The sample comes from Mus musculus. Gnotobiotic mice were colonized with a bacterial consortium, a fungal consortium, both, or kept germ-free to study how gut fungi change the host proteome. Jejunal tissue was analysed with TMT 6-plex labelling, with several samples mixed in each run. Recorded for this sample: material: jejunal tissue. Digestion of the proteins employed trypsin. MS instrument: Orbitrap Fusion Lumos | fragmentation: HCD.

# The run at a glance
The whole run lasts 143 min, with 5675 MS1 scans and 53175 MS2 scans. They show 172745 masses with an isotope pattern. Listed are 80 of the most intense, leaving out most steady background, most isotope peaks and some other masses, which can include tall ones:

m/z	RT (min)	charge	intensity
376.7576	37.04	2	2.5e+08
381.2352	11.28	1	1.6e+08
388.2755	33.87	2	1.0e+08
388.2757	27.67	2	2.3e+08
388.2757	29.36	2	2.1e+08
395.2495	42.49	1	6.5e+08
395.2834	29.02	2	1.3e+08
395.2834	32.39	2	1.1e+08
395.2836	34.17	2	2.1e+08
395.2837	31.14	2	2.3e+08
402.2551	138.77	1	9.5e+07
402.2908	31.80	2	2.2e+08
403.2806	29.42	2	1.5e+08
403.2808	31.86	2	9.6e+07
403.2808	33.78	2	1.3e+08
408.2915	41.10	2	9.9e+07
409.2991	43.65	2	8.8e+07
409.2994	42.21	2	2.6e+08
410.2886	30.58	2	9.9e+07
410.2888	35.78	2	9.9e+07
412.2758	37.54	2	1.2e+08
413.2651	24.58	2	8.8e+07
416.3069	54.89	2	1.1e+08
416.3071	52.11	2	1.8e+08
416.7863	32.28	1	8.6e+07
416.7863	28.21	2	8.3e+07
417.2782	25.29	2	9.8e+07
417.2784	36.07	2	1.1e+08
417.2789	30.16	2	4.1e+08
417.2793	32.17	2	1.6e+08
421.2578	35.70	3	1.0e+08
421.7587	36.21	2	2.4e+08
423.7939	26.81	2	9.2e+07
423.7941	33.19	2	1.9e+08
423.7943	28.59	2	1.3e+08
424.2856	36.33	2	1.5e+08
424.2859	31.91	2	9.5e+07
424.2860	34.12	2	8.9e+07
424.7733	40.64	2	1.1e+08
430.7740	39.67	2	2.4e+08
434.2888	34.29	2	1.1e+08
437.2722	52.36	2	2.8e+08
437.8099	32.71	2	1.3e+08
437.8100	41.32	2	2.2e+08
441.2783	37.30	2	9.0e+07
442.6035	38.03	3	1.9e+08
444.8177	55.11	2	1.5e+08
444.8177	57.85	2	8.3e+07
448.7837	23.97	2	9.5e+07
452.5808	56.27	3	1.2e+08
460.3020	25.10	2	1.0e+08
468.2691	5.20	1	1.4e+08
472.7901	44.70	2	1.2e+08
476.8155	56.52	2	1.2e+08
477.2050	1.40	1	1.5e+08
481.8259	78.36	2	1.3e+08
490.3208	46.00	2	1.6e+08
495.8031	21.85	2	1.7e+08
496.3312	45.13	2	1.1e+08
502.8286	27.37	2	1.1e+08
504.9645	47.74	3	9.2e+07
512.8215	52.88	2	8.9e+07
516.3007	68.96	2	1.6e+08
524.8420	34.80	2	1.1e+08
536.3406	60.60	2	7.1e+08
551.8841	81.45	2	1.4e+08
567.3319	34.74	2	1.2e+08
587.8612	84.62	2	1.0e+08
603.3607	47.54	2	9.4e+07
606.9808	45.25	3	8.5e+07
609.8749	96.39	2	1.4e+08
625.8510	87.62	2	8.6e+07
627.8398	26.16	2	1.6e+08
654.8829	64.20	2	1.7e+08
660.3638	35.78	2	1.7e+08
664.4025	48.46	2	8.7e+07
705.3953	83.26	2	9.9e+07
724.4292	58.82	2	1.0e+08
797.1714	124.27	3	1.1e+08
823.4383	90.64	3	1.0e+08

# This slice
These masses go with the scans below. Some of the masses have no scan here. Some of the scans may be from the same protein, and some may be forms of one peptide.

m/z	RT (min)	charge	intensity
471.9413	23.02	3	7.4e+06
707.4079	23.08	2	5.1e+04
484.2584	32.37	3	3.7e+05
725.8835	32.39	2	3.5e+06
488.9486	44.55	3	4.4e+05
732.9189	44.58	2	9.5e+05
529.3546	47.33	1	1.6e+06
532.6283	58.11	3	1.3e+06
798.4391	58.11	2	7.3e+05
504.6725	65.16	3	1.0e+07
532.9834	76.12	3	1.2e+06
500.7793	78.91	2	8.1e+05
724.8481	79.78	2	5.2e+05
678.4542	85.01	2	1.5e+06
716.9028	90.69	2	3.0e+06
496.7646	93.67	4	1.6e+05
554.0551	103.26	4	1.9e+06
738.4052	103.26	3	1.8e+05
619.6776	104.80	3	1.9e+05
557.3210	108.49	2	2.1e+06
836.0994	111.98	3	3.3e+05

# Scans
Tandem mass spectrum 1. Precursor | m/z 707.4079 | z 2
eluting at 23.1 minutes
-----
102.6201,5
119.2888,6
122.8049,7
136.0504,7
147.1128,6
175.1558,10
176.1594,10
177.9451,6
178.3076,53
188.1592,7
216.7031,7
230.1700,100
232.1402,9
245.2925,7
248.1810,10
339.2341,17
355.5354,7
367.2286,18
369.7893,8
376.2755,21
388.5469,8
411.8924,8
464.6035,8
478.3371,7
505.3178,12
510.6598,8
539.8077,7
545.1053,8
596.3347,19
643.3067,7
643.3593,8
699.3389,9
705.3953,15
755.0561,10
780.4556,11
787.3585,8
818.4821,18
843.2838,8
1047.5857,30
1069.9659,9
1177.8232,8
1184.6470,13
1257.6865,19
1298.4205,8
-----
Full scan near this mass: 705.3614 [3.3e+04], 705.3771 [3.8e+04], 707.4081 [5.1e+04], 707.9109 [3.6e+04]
Suggested sequence: [TMT6plex]-HTQLAEEK[TMT6plex]
Confidence: confident
From: Myosin-11 (Myh11, O08638)
Fragment annotation:
| m/z | ion |
|---|---|
| 230.1700 | intact tag |
| 1047.5857 | y7 |
| 376.2755 | y1 |
| 596.3347 | b3 |
| 367.2286 | b1 |
| 818.4821 | y5 |
| 339.2341 | a1 |
| 705.3953 | y4 |
| 505.3178 | y2 |
| 780.4556 | b5 |

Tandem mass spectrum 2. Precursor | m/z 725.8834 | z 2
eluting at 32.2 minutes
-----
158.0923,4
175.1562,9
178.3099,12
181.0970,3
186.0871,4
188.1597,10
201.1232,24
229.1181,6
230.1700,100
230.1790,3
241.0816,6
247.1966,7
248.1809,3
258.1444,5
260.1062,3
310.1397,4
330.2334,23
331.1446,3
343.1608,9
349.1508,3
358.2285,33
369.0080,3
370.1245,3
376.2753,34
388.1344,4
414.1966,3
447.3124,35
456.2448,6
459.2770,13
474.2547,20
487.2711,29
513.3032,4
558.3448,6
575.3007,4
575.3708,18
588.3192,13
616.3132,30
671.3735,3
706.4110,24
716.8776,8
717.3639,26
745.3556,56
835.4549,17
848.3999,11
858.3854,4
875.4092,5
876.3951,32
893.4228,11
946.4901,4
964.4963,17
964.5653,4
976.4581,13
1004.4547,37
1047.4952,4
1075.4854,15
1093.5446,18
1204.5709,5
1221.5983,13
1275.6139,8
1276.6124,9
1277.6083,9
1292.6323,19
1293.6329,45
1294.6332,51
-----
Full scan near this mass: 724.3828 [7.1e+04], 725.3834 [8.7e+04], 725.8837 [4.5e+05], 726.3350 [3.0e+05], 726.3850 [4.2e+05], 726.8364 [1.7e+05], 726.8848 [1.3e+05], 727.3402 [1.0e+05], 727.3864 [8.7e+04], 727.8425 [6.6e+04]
Suggested sequence: [TMT6plex]-QEEEMQAK[TMT6plex]
Confidence: confident
From: Myosin-11 (Myh11, O08638)
Fragment annotation:
| m/z | ion |
|---|---|
| 230.1700 | intact tag |
| 745.3556 | b4 |
| 1004.4547 | b6 |
| 447.3124 | y2 |
| 376.2753 | y1 |
| 358.2285 | b1 |
| 876.3951 | b5 |
| 616.3132 | b3 |
| 487.2711 | b2 |
| 717.3639 | p-NH3^2+ |
| 706.4110 | y4 |
| 330.2334 | a1 |
| 575.3708 | y3 |
| 1093.5446 | y7 |
| 964.4963 | y6 |
| 835.4549 | y5 |
| 1075.4854 | b7 |
| 976.4581 | a6 |
| 588.3192 | a3 |
| 459.2770 | a2 |
| 848.3999 | a5 |
| 716.8776 | p-H2O^2+ |
| 558.3448 | y3-NH3 |
| 946.4901 | y6-H2O |
| 858.3854 | b5-H2O |
| 388.1344 | int EEE |
| 1047.4952 | a7 |
| 331.1446 | int MQA |
| 370.1245 | int EEE-H2O |
| 260.1062 | int MQ |

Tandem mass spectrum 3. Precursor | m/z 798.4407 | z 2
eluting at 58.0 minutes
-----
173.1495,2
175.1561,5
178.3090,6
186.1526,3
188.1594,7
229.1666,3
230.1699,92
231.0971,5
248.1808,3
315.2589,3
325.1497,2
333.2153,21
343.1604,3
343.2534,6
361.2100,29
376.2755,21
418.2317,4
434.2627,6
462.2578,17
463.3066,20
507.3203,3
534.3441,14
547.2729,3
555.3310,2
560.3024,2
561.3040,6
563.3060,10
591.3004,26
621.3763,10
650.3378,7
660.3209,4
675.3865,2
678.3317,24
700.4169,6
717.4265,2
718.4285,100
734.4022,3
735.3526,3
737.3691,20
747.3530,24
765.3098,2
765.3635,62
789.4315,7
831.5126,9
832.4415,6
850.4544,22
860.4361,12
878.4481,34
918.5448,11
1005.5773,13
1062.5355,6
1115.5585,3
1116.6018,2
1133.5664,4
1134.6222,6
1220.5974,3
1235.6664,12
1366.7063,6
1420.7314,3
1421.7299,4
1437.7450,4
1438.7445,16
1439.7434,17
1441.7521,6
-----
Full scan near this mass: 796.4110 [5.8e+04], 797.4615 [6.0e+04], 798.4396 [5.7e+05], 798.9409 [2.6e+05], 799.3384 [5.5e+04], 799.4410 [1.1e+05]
Suggested sequence: [TMT6plex]-MTESSLPSASK[TMT6plex]
Confidence: confident
From: Myosin-11 (Myh11, O08638)
Fragment annotation:
| m/z | ion |
|---|---|
| 718.4285 | y5 |
| 230.1699 | intact tag |
| 765.3635 | b5 |
| 878.4481 | b6 |
| 361.2100 | b1 |
| 591.3004 | b3 |
| 678.3317 | b4 |
| 747.3530 | b5-H2O |
| 850.4544 | a6 |
| 333.2153 | a1 |
| 376.2755 | y1 |
| 463.3066 | y2 |
| 737.3691 | a5 |
| 462.2578 | b2 |
| 534.3441 | y3 |
| 1005.5773 | y8 |
| 860.4361 | b6-H2O |
| 1235.6664 | y10 |
| 918.5448 | y7 |
| 621.3763 | y4 |
| 563.3060 | a3 |
| 831.5126 | y6 |
| 789.4315 | p-H2O^2+ |
| 650.3378 | a4 |
| 1062.5355 | b8 |
| 700.4169 | y5-H2O |
| 1134.6222 | y9 |
| 434.2627 | a2 |
| 231.0971 | int TE |
| 1133.5664 | b9 |
| 660.3209 | b4-H2O |
| 343.1604 | int PSAS |
| 1220.5974 | b10 |
| 1115.5585 | b9-H2O |
| 1116.6018 | y9-H2O |

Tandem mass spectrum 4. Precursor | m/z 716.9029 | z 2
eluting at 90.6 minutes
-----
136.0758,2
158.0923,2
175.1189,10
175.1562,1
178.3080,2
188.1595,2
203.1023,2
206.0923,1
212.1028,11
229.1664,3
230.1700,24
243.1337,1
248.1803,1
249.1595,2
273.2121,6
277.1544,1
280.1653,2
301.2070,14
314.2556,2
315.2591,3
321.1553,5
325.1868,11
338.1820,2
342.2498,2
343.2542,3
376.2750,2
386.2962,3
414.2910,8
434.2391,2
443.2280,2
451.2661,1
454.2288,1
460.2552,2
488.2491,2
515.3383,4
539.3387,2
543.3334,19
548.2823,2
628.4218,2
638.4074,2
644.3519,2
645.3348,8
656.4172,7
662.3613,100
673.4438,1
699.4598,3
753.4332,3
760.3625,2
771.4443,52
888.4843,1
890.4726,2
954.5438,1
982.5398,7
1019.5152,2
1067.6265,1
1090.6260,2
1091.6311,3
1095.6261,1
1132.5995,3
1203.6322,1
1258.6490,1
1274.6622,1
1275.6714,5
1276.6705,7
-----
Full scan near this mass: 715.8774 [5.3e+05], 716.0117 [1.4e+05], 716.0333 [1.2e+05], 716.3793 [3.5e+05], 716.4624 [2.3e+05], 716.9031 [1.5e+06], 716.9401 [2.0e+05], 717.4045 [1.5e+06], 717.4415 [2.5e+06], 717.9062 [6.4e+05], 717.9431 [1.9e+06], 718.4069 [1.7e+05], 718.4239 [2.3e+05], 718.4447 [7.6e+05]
Suggested sequence: [TMT6plex]-ALELDPNLYR
Confidence: confident
From: Myosin-11 (Myh11, O08638) (or a close relative)
Fragment annotation:
| m/z | ion |
|---|---|
| 662.3613 | y5 |
| 771.4443 | b5 |
| 230.1700 | intact tag |
| 543.3334 | b3 |
| 301.2070 | b1 |
| 212.1028 | int PN |
| 325.1868 | int PNL |
| 175.1189 | y1 |
| 414.2910 | b2 |
| 645.3348 | y5-NH3 |
| 982.5398 | b7 |
| 656.4172 | b4 |
| 273.2121 | a1 |
| 321.1553 | y2-NH3 |
| 515.3383 | a3 |
| 753.4332 | b5-H2O |
| 386.2962 | a2 |
| 1132.5995 | y9 |
| 338.1820 | y2 |
| 548.2823 | y4-NH3 |
| 434.2391 | y3-NH3 |
| 158.0923 | y1-NH3 |
| 890.4726 | y7 |
| 136.0758 | Y immonium |
| 638.4074 | b4-H2O |
| 488.2491 | int PNLY |
| 628.4218 | a4 |
| 1019.5152 | y8 |
| 760.3625 | y6-NH3 |
| 249.1595 | int LY-CO |
| 451.2661 | y3 |
| 954.5438 | a7 |
| 1067.6265 | a8 |
| 277.1544 | int LY |
| 1095.6261 | b8 |
| 243.1337 | int LE |

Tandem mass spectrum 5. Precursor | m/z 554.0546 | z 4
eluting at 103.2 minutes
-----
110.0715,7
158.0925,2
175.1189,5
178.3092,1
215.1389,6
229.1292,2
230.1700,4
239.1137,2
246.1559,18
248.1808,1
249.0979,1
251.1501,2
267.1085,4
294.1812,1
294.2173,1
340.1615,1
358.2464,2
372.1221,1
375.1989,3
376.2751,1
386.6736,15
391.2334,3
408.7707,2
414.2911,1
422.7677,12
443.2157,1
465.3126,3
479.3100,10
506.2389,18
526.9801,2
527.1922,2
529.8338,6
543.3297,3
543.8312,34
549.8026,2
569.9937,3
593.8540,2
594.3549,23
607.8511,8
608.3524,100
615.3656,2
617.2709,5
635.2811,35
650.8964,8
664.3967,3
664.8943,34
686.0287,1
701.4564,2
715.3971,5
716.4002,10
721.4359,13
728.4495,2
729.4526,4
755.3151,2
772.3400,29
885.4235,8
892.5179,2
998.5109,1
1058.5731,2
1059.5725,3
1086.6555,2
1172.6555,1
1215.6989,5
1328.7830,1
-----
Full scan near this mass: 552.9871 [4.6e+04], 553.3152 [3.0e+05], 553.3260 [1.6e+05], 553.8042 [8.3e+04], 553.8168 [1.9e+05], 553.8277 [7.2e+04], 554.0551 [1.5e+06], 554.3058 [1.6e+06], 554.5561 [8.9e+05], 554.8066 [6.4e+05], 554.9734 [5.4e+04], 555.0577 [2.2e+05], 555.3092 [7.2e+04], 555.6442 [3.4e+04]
Suggested sequence: [TMT6plex]-K[TMT6plex]QELEEILHEMEAR
Confidence: confident
From: Myosin-11 (Myh11, O08638)
Fragment annotation:
| m/z | ion |
|---|---|
| 608.3524 | b6^2+ |
| 635.2811 | y5 |
| 664.8943 | b7^2+ |
| 543.8312 | b5^2+ |
| 772.3400 | y6 |
| 506.2389 | y4 |
| 246.1559 | y2 |
| 386.6736 | y6^2+ |
| 721.4359 | b8^2+ |
| 422.7677 | b3^2+ |
| 479.3100 | b4^2+ |
| 885.4235 | y7 |
| 110.0715 | H immonium |
| 175.1189 | y1 |
| 1215.6989 | b6 |
| 617.2709 | y5-H2O |
| 267.1085 | int HE |
| 230.1700 | intact tag |
| 375.1989 | y3 |
| 569.9937 | b10^3+ |
| 229.1292 | y2-NH3 |
| 239.1137 | int HE-CO |
| 251.1501 | int LH |
| 549.8026 | p-NH3^4+ |
| 527.1922 | int HEME |
| 1086.6555 | b5 |
| 358.2464 | b2^2+ |
| 158.0925 | y1-NH3 |
| 526.9801 | b9^3+ |
| 755.3151 | y6-NH3 |
| 1328.7830 | b7 |
| 294.2173 | b1^2+ |
| 443.2157 | y7^2+ |
| 998.5109 | y8 |
| 249.0979 | int HE-H2O |

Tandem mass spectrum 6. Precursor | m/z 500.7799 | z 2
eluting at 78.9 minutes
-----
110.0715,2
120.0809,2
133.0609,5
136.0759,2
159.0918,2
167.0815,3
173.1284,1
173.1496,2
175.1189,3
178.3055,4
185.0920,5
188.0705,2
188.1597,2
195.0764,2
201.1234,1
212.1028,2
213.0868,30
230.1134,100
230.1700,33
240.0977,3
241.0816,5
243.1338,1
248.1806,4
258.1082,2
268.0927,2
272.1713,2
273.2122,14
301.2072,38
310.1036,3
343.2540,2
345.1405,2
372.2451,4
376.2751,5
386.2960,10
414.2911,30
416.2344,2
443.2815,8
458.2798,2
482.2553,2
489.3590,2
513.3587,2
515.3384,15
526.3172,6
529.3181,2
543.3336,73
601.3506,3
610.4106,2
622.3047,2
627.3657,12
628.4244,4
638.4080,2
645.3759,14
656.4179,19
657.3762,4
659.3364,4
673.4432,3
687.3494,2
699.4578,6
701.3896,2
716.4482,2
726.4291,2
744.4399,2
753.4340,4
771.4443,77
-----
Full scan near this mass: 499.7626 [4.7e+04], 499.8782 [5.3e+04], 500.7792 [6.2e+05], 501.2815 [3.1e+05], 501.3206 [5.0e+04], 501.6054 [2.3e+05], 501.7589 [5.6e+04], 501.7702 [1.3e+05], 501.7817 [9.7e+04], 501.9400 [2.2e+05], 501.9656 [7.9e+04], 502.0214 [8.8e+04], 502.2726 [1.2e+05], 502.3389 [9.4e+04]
Against scan 4, this peptide measures about 432.25 Da lighter. Shared peaks include that scan's b1, b2, b3, b4 and b5. Moved by the same mass: that scan's y5 to 230.1134 (y2 here).
Suggested sequence: [TMT6plex]-ALELDPN
Confidence: confident
From: Myosin-11 (Myh11, O08638) (or a close relative)
Fragment annotation:
| m/z | ion |
|---|---|
| 230.1134 | y2 |
| 771.4443 | b5 |
| 543.3336 | b3 |
| 301.2072 | b1 |
| 230.1700 | intact tag |
| 414.2911 | b2 |
| 213.0868 | y2-NH3 |
| 656.4179 | b4 |
| 515.3384 | a3 |
| 273.2122 | a1 |
| 386.2960 | a2 |
| 133.0609 | y1 |
| 628.4244 | a4 |
| 753.4340 | b5-H2O |
| 345.1405 | y3 |
| 212.1028 | y2-H2O |
| 638.4080 | b4-H2O |
| 243.1338 | int LE |

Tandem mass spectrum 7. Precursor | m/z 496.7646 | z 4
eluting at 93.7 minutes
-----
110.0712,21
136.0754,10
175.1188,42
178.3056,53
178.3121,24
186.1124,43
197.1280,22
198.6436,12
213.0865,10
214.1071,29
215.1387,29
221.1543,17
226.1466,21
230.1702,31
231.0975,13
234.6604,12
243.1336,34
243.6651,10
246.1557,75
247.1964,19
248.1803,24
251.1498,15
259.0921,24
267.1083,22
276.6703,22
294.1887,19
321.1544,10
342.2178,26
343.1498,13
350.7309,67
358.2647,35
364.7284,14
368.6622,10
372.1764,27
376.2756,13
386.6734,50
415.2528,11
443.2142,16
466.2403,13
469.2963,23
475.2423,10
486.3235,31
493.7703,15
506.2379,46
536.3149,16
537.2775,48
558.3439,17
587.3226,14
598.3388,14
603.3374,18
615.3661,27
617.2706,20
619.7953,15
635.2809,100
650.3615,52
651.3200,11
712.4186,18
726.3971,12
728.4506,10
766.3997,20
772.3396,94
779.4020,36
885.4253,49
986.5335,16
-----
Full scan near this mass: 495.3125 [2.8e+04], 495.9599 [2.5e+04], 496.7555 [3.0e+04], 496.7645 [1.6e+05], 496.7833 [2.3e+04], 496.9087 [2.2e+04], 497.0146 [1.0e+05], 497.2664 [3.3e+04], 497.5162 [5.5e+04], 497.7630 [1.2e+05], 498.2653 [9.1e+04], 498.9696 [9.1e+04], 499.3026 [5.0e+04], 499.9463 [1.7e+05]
Compared with scan 5, this peptide measures about 229.16 Da lighter. Recurring here: scan 5's y1, y2, y4, y5, y6, y6^2+, y7 and y7^2+. Moved by the same mass, divided by the ion's charge: that scan's b2^2+ to 243.6651, b4^2+ to 364.7284, b6 to 986.5335, b6^2+ to 493.7703.
Suggested sequence: [TMT6plex]-KQELEEILHEMEAR
Confidence: probable
Alternative assignments: K[TMT6plex]QELEEILHEMEAR, unlikely
These differ only in where the modification sits.
From: Myosin-11 (Myh11, O08638)
Fragment annotation, assuming the first:
| m/z | ion |
|---|---|
| 635.2809 | y5 |
| 772.3396 | y6 |
| 246.1557 | y2 |
| 386.6734 | y6^2+ |
| 885.4253 | y7 |
| 506.2379 | y4 |
| 175.1188 | y1 |
| 358.2647 | b1 |
| 243.1336 | int EL |
| 486.3235 | b2 |
| 230.1702 | intact tag |
| 215.1387 | int EL-CO |
| 615.3661 | b3 |
| 372.1764 | int ELE |
| 259.0921 | int EE |
| 469.2963 | b2-NH3 |
| 267.1083 | int HE |
| 110.0712 | H immonium |
| 617.2706 | y5-H2O |
| 443.2142 | y7^2+ |
| 986.5335 | b6 |
| 619.7953 | y10-H2O^2+ |
| 493.7703 | b6^2+ |
| 251.1498 | int LH |
| 364.7284 | b4^2+ |
| 598.3388 | b3-NH3 |
| 231.0975 | int EE-CO |
| 234.6604 | b2-H2O^2+ |
| 728.4506 | b4 |
| 243.6651 | b2^2+ |

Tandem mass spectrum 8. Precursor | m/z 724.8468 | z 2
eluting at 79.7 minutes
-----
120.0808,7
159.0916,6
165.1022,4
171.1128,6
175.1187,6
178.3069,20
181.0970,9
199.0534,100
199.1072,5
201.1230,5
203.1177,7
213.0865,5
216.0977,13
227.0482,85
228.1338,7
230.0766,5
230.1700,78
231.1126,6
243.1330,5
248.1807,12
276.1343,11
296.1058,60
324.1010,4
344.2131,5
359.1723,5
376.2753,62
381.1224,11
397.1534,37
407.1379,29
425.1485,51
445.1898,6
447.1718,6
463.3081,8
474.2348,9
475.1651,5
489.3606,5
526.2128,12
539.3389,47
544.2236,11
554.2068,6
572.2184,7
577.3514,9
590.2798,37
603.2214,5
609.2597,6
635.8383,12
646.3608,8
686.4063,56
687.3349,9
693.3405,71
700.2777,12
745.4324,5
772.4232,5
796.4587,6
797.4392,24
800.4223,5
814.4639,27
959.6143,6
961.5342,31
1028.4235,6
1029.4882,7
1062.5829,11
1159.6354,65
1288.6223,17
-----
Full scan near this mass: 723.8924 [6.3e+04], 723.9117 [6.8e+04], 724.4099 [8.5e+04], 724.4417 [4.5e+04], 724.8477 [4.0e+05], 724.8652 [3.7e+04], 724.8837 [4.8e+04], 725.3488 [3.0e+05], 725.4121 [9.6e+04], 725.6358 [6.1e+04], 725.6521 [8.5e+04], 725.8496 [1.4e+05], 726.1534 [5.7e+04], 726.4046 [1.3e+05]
Suggested sequence: [TMT6plex]-NMDPLNDNVTS
Confidence: possible
From: Myosin-11 (Myh11, O08638), if the peptide is right
Fragment annotation:
| m/z | ion |
|---|---|
| 230.1700 | intact tag |
| 590.2798 | b3 |
| 687.3349 | b4 |
| 1029.4882 | b7 |
| 772.4232 | a5 |
| 344.2131 | b1 |
| 800.4223 | b5 |

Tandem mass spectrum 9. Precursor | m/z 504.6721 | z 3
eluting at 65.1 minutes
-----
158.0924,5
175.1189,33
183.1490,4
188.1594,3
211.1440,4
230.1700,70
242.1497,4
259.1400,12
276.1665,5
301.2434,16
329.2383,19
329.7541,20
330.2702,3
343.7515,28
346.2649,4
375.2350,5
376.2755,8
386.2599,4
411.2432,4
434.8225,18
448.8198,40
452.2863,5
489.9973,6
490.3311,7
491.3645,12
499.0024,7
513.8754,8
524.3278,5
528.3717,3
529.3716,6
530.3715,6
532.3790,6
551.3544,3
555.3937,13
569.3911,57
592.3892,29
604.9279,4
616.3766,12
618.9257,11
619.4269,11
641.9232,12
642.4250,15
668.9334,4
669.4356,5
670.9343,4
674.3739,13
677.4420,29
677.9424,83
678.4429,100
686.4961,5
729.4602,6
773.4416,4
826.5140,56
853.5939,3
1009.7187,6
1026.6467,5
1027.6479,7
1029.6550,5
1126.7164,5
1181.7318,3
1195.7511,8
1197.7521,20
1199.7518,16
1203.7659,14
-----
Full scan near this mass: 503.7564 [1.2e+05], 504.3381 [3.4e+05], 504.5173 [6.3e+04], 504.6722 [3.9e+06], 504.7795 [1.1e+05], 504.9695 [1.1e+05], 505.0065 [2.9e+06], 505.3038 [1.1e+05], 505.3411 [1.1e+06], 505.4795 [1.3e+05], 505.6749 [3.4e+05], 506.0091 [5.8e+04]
Suggested sequence: [TMT6plex]-VK[TMT6plex]PLLQVTR
Confidence: confident
From: Myosin-11 (Myh11, O08638) (or a close relative)
Fragment annotation:
| m/z | ion |
|---|---|
| 230.1700 | intact tag |
| 569.3911 | b6^2+ |
| 826.5140 | y7 |
| 448.8198 | b4^2+ |
| 175.1189 | y1 |
| 592.3892 | y8^2+ |
| 343.7515 | b2^2+ |
| 329.2383 | b1 |
| 301.2434 | a1 |
| 616.3766 | y5 |
| 259.1400 | y2-NH3 |
| 619.4269 | b7^2+ iso1 |
| 618.9257 | b7^2+ |
| 729.4602 | y6 |
| 1009.7187 | b5 |
| 158.0924 | y1-NH3 |
| 276.1665 | y2 |
| 375.2350 | y3 |
| 452.2863 | int PLLQ |
| 686.4961 | b2 |
| 551.3544 | int PLLQV |

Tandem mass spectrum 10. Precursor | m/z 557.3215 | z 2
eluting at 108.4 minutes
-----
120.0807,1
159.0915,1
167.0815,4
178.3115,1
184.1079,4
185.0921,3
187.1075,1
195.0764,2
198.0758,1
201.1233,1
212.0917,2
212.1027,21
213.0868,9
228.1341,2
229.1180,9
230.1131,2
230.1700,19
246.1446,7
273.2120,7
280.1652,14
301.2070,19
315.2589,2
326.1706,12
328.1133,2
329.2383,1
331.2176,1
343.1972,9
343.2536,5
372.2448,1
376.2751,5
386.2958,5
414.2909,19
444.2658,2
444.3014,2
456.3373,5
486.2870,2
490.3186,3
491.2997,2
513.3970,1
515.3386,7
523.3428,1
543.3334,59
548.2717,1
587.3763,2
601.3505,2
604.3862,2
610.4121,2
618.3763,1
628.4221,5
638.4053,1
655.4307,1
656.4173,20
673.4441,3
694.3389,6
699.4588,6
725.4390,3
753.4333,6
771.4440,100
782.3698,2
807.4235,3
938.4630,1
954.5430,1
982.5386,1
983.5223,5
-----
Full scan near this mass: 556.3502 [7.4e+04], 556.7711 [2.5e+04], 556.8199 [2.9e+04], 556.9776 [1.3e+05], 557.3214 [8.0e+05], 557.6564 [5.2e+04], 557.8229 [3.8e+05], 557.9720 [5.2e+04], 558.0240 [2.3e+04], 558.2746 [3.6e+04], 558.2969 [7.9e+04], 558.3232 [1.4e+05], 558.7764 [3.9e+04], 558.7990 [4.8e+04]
Against scan 6, the neutral mass is about 113.08 Da heavier. Recurring here: scan 6's b1, b2, b3, b4 and b5. Shifted by that mass: scan 6's y1 to 246.1446 (y2 here), y2 to 343.1972 (y3 here).
Suggested sequence: [TMT6plex]-ALELDPNL
Confidence: confident
From: Myosin-11 (Myh11, O08638) (or a close relative)
Fragment annotation:
| m/z | ion |
|---|---|
| 771.4440 | b5 |
| 543.3334 | b3 |
| 212.1027 | int PN |
| 656.4173 | b4 |
| 301.2070 | b1 |
| 414.2909 | b2 |
| 230.1700 | intact tag |
| 326.1706 | y3-NH3 |
| 343.1972 | y3 |
| 213.0868 | int DP |
| 229.1180 | y2-NH3 |
| 515.3386 | a3 |
| 246.1446 | y2 |
| 273.2120 | a1 |
| 753.4333 | b5-H2O |
| 386.2958 | a2 |
| 628.4221 | a4 |
| 184.1079 | int PN-CO |
| 185.0921 | int DP-CO |
| 228.1341 | y2-H2O |
| 638.4053 | b4-H2O |
| 954.5430 | a7 |
| 982.5386 | b7 |

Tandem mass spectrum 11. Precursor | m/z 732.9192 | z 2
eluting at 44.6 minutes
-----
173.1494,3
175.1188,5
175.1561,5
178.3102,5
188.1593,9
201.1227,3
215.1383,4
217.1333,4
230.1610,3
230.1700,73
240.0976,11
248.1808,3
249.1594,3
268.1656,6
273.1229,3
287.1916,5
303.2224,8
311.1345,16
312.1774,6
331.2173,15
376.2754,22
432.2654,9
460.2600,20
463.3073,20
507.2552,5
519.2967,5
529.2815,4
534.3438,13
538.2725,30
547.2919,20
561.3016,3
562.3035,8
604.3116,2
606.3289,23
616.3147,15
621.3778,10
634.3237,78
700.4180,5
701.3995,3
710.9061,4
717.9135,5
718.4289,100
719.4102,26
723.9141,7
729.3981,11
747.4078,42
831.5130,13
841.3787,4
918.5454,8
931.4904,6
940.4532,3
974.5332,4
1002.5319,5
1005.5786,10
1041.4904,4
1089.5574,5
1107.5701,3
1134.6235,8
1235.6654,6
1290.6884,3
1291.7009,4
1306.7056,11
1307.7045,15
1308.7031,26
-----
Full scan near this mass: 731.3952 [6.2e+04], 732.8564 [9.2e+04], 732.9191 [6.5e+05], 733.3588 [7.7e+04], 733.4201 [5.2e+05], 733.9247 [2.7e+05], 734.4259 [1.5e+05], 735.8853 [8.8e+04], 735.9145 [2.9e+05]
Compared with scan 3, the neutral mass is about 131.04 Da lighter. The peaks in common include scan 3's y2, y3, y4, y5, y6, y7, y8 and y9. Shifted by that mass: scan 3's b2 to 331.2173 (b1 here), b3 to 460.2600 (b2 here), b4 to 547.2919 (b3 here), b5 to 634.3237 (b4 here), b6 to 747.4078 (b5 here).
Suggested sequence: [TMT6plex]-TESSLPSASK[TMT6plex]
Confidence: confident
From: Myosin-11 (Myh11, O08638)
Fragment annotation:
| m/z | ion |
|---|---|
| 718.4289 | y5 |
| 634.3237 | b4 |
| 230.1700 | intact tag |
| 747.4078 | b5 |
| 719.4102 | a5 |
| 606.3289 | a4 |
| 376.2754 | y1 |
| 463.3073 | y2 |
| 460.2600 | b2 |
| 547.2919 | b3 |
| 331.2173 | b1 |
| 616.3147 | b4-H2O |
| 831.5130 | y6 |
| 534.3438 | y3 |
| 729.3981 | b5-H2O |
| 621.3778 | y4 |
| 1005.5786 | y8 |
| 432.2654 | a2 |
| 1134.6235 | y9 |
| 303.2224 | a1 |
| 918.5454 | y7 |
| 723.9141 | p-H2O^2+ |
| 931.4904 | b7 |
| 519.2967 | a3 |
| 700.4180 | y5-H2O |
| 1089.5574 | b9 |
| 1002.5319 | b8 |
| 974.5332 | a8 |
| 529.2815 | b3-H2O |
| 201.1227 | int SL |
| 701.3995 | y5-NH3 |

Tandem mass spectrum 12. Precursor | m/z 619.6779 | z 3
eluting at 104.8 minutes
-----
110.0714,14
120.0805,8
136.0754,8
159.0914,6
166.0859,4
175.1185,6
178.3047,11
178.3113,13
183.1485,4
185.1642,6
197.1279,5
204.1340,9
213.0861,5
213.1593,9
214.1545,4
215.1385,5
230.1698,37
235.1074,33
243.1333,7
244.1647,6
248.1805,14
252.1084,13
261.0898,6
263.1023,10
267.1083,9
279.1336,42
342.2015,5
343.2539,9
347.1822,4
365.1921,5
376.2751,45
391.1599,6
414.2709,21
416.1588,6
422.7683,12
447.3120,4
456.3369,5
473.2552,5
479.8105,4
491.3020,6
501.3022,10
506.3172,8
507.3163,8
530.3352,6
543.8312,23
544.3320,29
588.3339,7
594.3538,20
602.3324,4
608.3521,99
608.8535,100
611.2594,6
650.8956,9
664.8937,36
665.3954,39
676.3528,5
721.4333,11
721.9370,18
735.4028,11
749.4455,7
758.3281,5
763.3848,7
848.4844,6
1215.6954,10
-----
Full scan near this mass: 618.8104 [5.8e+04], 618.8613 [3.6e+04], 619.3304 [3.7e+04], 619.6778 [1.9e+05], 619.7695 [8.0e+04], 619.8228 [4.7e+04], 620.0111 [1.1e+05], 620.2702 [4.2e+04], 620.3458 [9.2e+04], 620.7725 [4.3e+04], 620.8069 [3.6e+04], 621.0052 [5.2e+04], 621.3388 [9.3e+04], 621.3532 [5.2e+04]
Relative to scan 5, this peptide measures about 356.18 Da lighter. The peaks in common include scan 5's b3^2+, b5^2+, b6, b6^2+, b7^2+ and b8^2+. Shifted by that mass: that scan's y6 to 416.1588 (y3 here).
Suggested sequence: [TMT6plex]-K[TMT6plex]QELEEILHEM
Confidence: probable
From: Myosin-11 (Myh11, O08638)
Fragment annotation:
| m/z | ion |
|---|---|
| 608.8535 | b6^2+ iso1 |
| 608.3521 | b6^2+ |
| 665.3954 | b7^2+ iso1 |
| 230.1698 | intact tag |
| 664.8937 | b7^2+ |
| 544.3320 | b5^2+ iso1 |
| 543.8312 | b5^2+ |
| 721.9370 | b8^2+ iso1 |
| 110.0714 | H immonium |
| 422.7683 | b3^2+ |
| 721.4333 | b8^2+ |
| 1215.6954 | b6 |
| 261.0898 | y2-H2O |
| 416.1588 | y3 |

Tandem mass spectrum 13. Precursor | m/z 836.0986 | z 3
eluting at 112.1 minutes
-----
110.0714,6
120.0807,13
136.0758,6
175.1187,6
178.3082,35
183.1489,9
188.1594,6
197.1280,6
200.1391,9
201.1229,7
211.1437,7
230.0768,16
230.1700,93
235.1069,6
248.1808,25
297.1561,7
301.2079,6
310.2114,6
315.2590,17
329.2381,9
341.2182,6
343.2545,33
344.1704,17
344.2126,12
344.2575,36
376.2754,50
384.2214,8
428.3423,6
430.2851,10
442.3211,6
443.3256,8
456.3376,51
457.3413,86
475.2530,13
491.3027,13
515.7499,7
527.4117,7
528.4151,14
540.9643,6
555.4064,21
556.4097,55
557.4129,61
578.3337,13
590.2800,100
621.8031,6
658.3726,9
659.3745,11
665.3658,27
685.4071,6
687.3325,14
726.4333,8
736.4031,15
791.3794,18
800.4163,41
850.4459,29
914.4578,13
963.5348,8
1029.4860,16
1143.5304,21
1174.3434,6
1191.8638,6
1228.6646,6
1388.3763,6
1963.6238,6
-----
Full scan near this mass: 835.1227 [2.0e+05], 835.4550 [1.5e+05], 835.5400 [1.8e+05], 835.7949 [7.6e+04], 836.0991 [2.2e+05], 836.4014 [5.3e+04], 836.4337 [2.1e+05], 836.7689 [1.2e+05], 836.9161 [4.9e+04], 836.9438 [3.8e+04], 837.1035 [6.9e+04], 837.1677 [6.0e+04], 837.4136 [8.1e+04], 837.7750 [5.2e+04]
Suggested sequence: [TMT6plex]-NMDPLNDNVTSLLNASSDK[TMT6plex]
Confidence: confident
From: Myosin-11 (Myh11, O08638)
Fragment annotation:
| m/z | ion |
|---|---|
| 590.2800 | b3 |
| 230.1700 | intact tag |
| 376.2754 | y1 |
| 800.4163 | b5 |
| 850.4459 | y6 |
| 665.3658 | y4 |
| 1143.5304 | b8 |
| 1029.4860 | b7 |
| 736.4031 | y5 |
| 687.3325 | b4 |
| 475.2530 | b2 |
| 491.3027 | y2 |
| 914.4578 | b6 |
| 578.3337 | y3 |
| 344.2126 | b1 |
| 963.5348 | y7 |
| 341.2182 | int LLN |

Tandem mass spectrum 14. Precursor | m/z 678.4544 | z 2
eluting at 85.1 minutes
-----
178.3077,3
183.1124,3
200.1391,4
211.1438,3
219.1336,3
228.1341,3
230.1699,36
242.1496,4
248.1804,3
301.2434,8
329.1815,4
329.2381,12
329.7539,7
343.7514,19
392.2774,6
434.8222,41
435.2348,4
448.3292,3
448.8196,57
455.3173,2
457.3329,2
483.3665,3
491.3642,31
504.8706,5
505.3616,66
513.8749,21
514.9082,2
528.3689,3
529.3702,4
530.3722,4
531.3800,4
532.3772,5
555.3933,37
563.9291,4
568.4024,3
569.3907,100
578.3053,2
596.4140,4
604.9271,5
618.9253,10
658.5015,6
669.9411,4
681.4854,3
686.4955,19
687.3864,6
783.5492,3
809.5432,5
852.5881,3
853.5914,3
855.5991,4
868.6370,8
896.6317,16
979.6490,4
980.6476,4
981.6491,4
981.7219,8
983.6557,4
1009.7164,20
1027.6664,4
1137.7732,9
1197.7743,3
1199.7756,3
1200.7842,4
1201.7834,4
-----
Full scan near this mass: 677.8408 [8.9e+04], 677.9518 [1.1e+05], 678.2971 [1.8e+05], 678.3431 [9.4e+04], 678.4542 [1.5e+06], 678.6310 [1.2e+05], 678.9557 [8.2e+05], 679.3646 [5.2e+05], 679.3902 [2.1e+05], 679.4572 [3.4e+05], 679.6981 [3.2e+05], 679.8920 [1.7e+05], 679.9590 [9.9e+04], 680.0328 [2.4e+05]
Relative to scan 9, the neutral mass is about 156.10 Da lighter. Recurring here: that scan's b1, b2, b4^2+, b5, b6^2+ and b7^2+. Moved by the same mass: scan 9's y3 to 219.1336 (y2 here).
Suggested sequence: [TMT6plex]-VK[TMT6plex]PLLQVT
Confidence: confident
From: Myosin-11 (Myh11, O08638) (or a close relative)
Fragment annotation:
| m/z | ion |
|---|---|
| 569.3907 | b6^2+ |
| 505.3616 | b5^2+ |
| 448.8196 | b4^2+ |
| 230.1699 | intact tag |
| 1009.7164 | b5 |
| 686.4955 | b2 |
| 896.6317 | b4 |
| 329.2381 | b1 |
| 618.9253 | b7^2+ |
| 1137.7732 | b6 |
| 868.6370 | a4 |
| 301.2434 | a1 |
| 981.7219 | a5 |
| 658.5015 | a2 |
| 669.9411 | p-NH3^2+ |
| 242.1496 | int LQ |
| 200.1391 | int QV-CO |
| 329.1815 | y3-H2O |
| 1027.6664 | y7 |
| 211.1438 | int PL |
| 783.5492 | b3 |
| 681.4854 | int K[TMT6plex]PLL |
| 568.4024 | int K[TMT6plex]PL |
| 228.1341 | int QV |
| 219.1336 | y2 |
| 455.3173 | int K[TMT6plex]P |

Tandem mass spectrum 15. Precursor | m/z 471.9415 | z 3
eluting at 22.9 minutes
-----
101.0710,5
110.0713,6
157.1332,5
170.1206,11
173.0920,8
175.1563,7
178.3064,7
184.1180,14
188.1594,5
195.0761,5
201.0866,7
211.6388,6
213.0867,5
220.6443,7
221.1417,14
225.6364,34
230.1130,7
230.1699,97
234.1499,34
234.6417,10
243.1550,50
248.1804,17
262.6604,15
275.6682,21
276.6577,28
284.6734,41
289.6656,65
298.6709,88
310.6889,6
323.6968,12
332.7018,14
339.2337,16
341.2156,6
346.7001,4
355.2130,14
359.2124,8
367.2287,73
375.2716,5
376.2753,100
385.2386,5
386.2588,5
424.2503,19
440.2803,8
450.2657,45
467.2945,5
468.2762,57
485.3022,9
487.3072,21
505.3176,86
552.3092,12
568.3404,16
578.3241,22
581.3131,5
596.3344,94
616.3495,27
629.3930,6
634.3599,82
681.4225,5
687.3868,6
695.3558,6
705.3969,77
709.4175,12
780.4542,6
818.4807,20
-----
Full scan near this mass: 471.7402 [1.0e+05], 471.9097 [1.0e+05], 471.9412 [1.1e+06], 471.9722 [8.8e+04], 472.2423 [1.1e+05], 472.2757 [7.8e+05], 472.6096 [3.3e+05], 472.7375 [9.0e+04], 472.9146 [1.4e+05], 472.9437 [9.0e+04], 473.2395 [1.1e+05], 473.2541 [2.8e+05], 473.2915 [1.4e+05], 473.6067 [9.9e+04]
Same neutral mass as scan 1, at another charge and at about the same time. The peaks in common include scan 1's b1, b3, b5, y1, y2, y4 and y5.
Suggested sequence: [TMT6plex]-HTQLAEEK[TMT6plex]
Confidence: confident
From: Myosin-11 (Myh11, O08638)
Fragment annotation:
| m/z | ion |
|---|---|
| 376.2753 | y1 |
| 230.1699 | intact tag |
| 596.3344 | b3 |
| 298.6709 | b3^2+ |
| 505.3176 | y2 |
| 634.3599 | y3 |
| 705.3969 | y4 |
| 367.2287 | b1 |
| 289.6656 | b3-H2O^2+ |
| 468.2762 | b2 |
| 450.2657 | b2-H2O |
| 225.6364 | b2-H2O^2+ |
| 616.3495 | y3-H2O |
| 578.3241 | b3-H2O |
| 487.3072 | y2-H2O |
| 818.4807 | y5 |
| 568.3404 | a3 |
| 339.2337 | a1 |
| 355.2130 | b4^2+ |
| 184.1180 | b1^2+ |
| 709.4175 | b4 |
| 234.6417 | b2^2+ |
| 440.2803 | a2 |
| 173.0920 | int AE-CO |
| 201.0866 | int AE |
| 230.1130 | int TQ |
| 780.4542 | b5 |
| 110.0713 | H immonium |
| 687.3868 | y4-H2O |
| 101.0710 | Q immonium |
| 681.4225 | a4 |
| 346.7001 | b4-NH3^2+ |

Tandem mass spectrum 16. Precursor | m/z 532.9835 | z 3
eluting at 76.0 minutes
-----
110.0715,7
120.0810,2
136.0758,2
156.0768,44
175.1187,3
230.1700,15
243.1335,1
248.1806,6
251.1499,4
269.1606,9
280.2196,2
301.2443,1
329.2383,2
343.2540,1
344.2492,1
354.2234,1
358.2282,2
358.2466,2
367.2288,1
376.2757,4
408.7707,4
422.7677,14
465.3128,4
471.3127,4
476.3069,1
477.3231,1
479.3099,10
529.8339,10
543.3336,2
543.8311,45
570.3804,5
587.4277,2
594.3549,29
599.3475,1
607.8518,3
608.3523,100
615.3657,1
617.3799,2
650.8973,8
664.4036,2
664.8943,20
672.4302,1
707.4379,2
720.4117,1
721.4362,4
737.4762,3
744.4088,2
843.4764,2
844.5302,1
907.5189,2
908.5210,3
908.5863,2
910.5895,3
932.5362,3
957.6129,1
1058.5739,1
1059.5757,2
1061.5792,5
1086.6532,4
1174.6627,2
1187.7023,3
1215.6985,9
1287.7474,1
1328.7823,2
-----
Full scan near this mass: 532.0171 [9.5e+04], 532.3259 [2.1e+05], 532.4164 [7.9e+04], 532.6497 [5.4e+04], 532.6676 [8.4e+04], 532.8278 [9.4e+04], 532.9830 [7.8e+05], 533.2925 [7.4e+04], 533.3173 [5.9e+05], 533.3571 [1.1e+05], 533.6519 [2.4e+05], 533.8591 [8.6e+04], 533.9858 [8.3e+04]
Against scan 12, this peptide measures about 260.08 Da lighter. The peaks in common include that scan's b3^2+, b5^2+, b6, b6^2+, b7^2+ and b8^2+. Shifted by that mass: scan 12's y3 to 156.0768 (y1 here).
Suggested sequence: [TMT6plex]-K[TMT6plex]QELEEILH
Confidence: confident
From: Myosin-11 (Myh11, O08638) (or a close relative)
Fragment annotation:
| m/z | ion |
|---|---|
| 608.3523 | b6^2+ |
| 543.8311 | b5^2+ |
| 156.0768 | y1 |
| 664.8943 | b7^2+ |
| 230.1700 | intact tag |
| 422.7677 | b3^2+ |
| 479.3099 | b4^2+ |
| 1215.6985 | b6 |
| 269.1606 | y2 |
| 110.0715 | H immonium |
| 1086.6532 | b5 |
| 721.4362 | b8^2+ |
| 251.1499 | y2-H2O |
| 1187.7023 | a6 |
| 1328.7823 | b7 |
| 358.2466 | b2^2+ |
| 587.4277 | b1 |
| 844.5302 | b3 |
| 599.3475 | b6-H2O^2+ |
| 243.1335 | int EL |
| 957.6129 | b4 |

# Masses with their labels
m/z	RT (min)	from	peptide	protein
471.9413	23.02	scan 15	[TMT6plex]-HTQLAEEK[TMT6plex]	Myh11
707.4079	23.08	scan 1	[TMT6plex]-HTQLAEEK[TMT6plex]	Myh11
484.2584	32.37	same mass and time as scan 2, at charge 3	[TMT6plex]-QEEEMQAK[TMT6plex]	Myh11
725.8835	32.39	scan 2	[TMT6plex]-QEEEMQAK[TMT6plex]	Myh11
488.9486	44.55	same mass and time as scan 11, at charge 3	[TMT6plex]-TESSLPSASK[TMT6plex]	Myh11
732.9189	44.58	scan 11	[TMT6plex]-TESSLPSASK[TMT6plex]	Myh11
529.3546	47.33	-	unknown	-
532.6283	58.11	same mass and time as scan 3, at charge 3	[TMT6plex]-MTESSLPSASK[TMT6plex]	Myh11
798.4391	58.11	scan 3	[TMT6plex]-MTESSLPSASK[TMT6plex]	Myh11
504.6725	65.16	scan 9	[TMT6plex]-VK[TMT6plex]PLLQVTR	Myh11 (or a close relative)
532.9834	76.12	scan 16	[TMT6plex]-K[TMT6plex]QELEEILH	Myh11 (or a close relative)
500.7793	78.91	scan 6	[TMT6plex]-ALELDPN	Myh11 (or a close relative)
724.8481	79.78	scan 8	[TMT6plex]-NMDPLNDNVTS (only a guess)	Myh11, if the peptide is right
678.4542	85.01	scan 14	[TMT6plex]-VK[TMT6plex]PLLQVT	Myh11 (or a close relative)
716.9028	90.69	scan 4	[TMT6plex]-ALELDPNLYR	Myh11 (or a close relative)
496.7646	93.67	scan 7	[TMT6plex]-KQELEEILHEMEAR (site uncertain)	Myh11
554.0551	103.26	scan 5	[TMT6plex]-K[TMT6plex]QELEEILHEMEAR	Myh11
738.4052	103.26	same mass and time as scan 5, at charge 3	[TMT6plex]-K[TMT6plex]QELEEILHEMEAR	Myh11
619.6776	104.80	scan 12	[TMT6plex]-K[TMT6plex]QELEEILHEM	Myh11
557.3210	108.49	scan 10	[TMT6plex]-ALELDPNL	Myh11 (or a close relative)
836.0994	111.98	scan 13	[TMT6plex]-NMDPLNDNVTSLLNASSDK[TMT6plex]	Myh11

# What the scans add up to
- Scans 1, 2, 3, 4, 5, 6, 7, 9, 10, 11, 12, 13, 14, 15 and 16: 13 peptides of Myosin-11 (Myh11, O08638). These scans cover residues 595-613, 634-644, 753-762, 841-857, 882-889 and 917-930 of its 1972 residues. 6 of the peptides could also come from a close relative. Scan 8 may belong here too.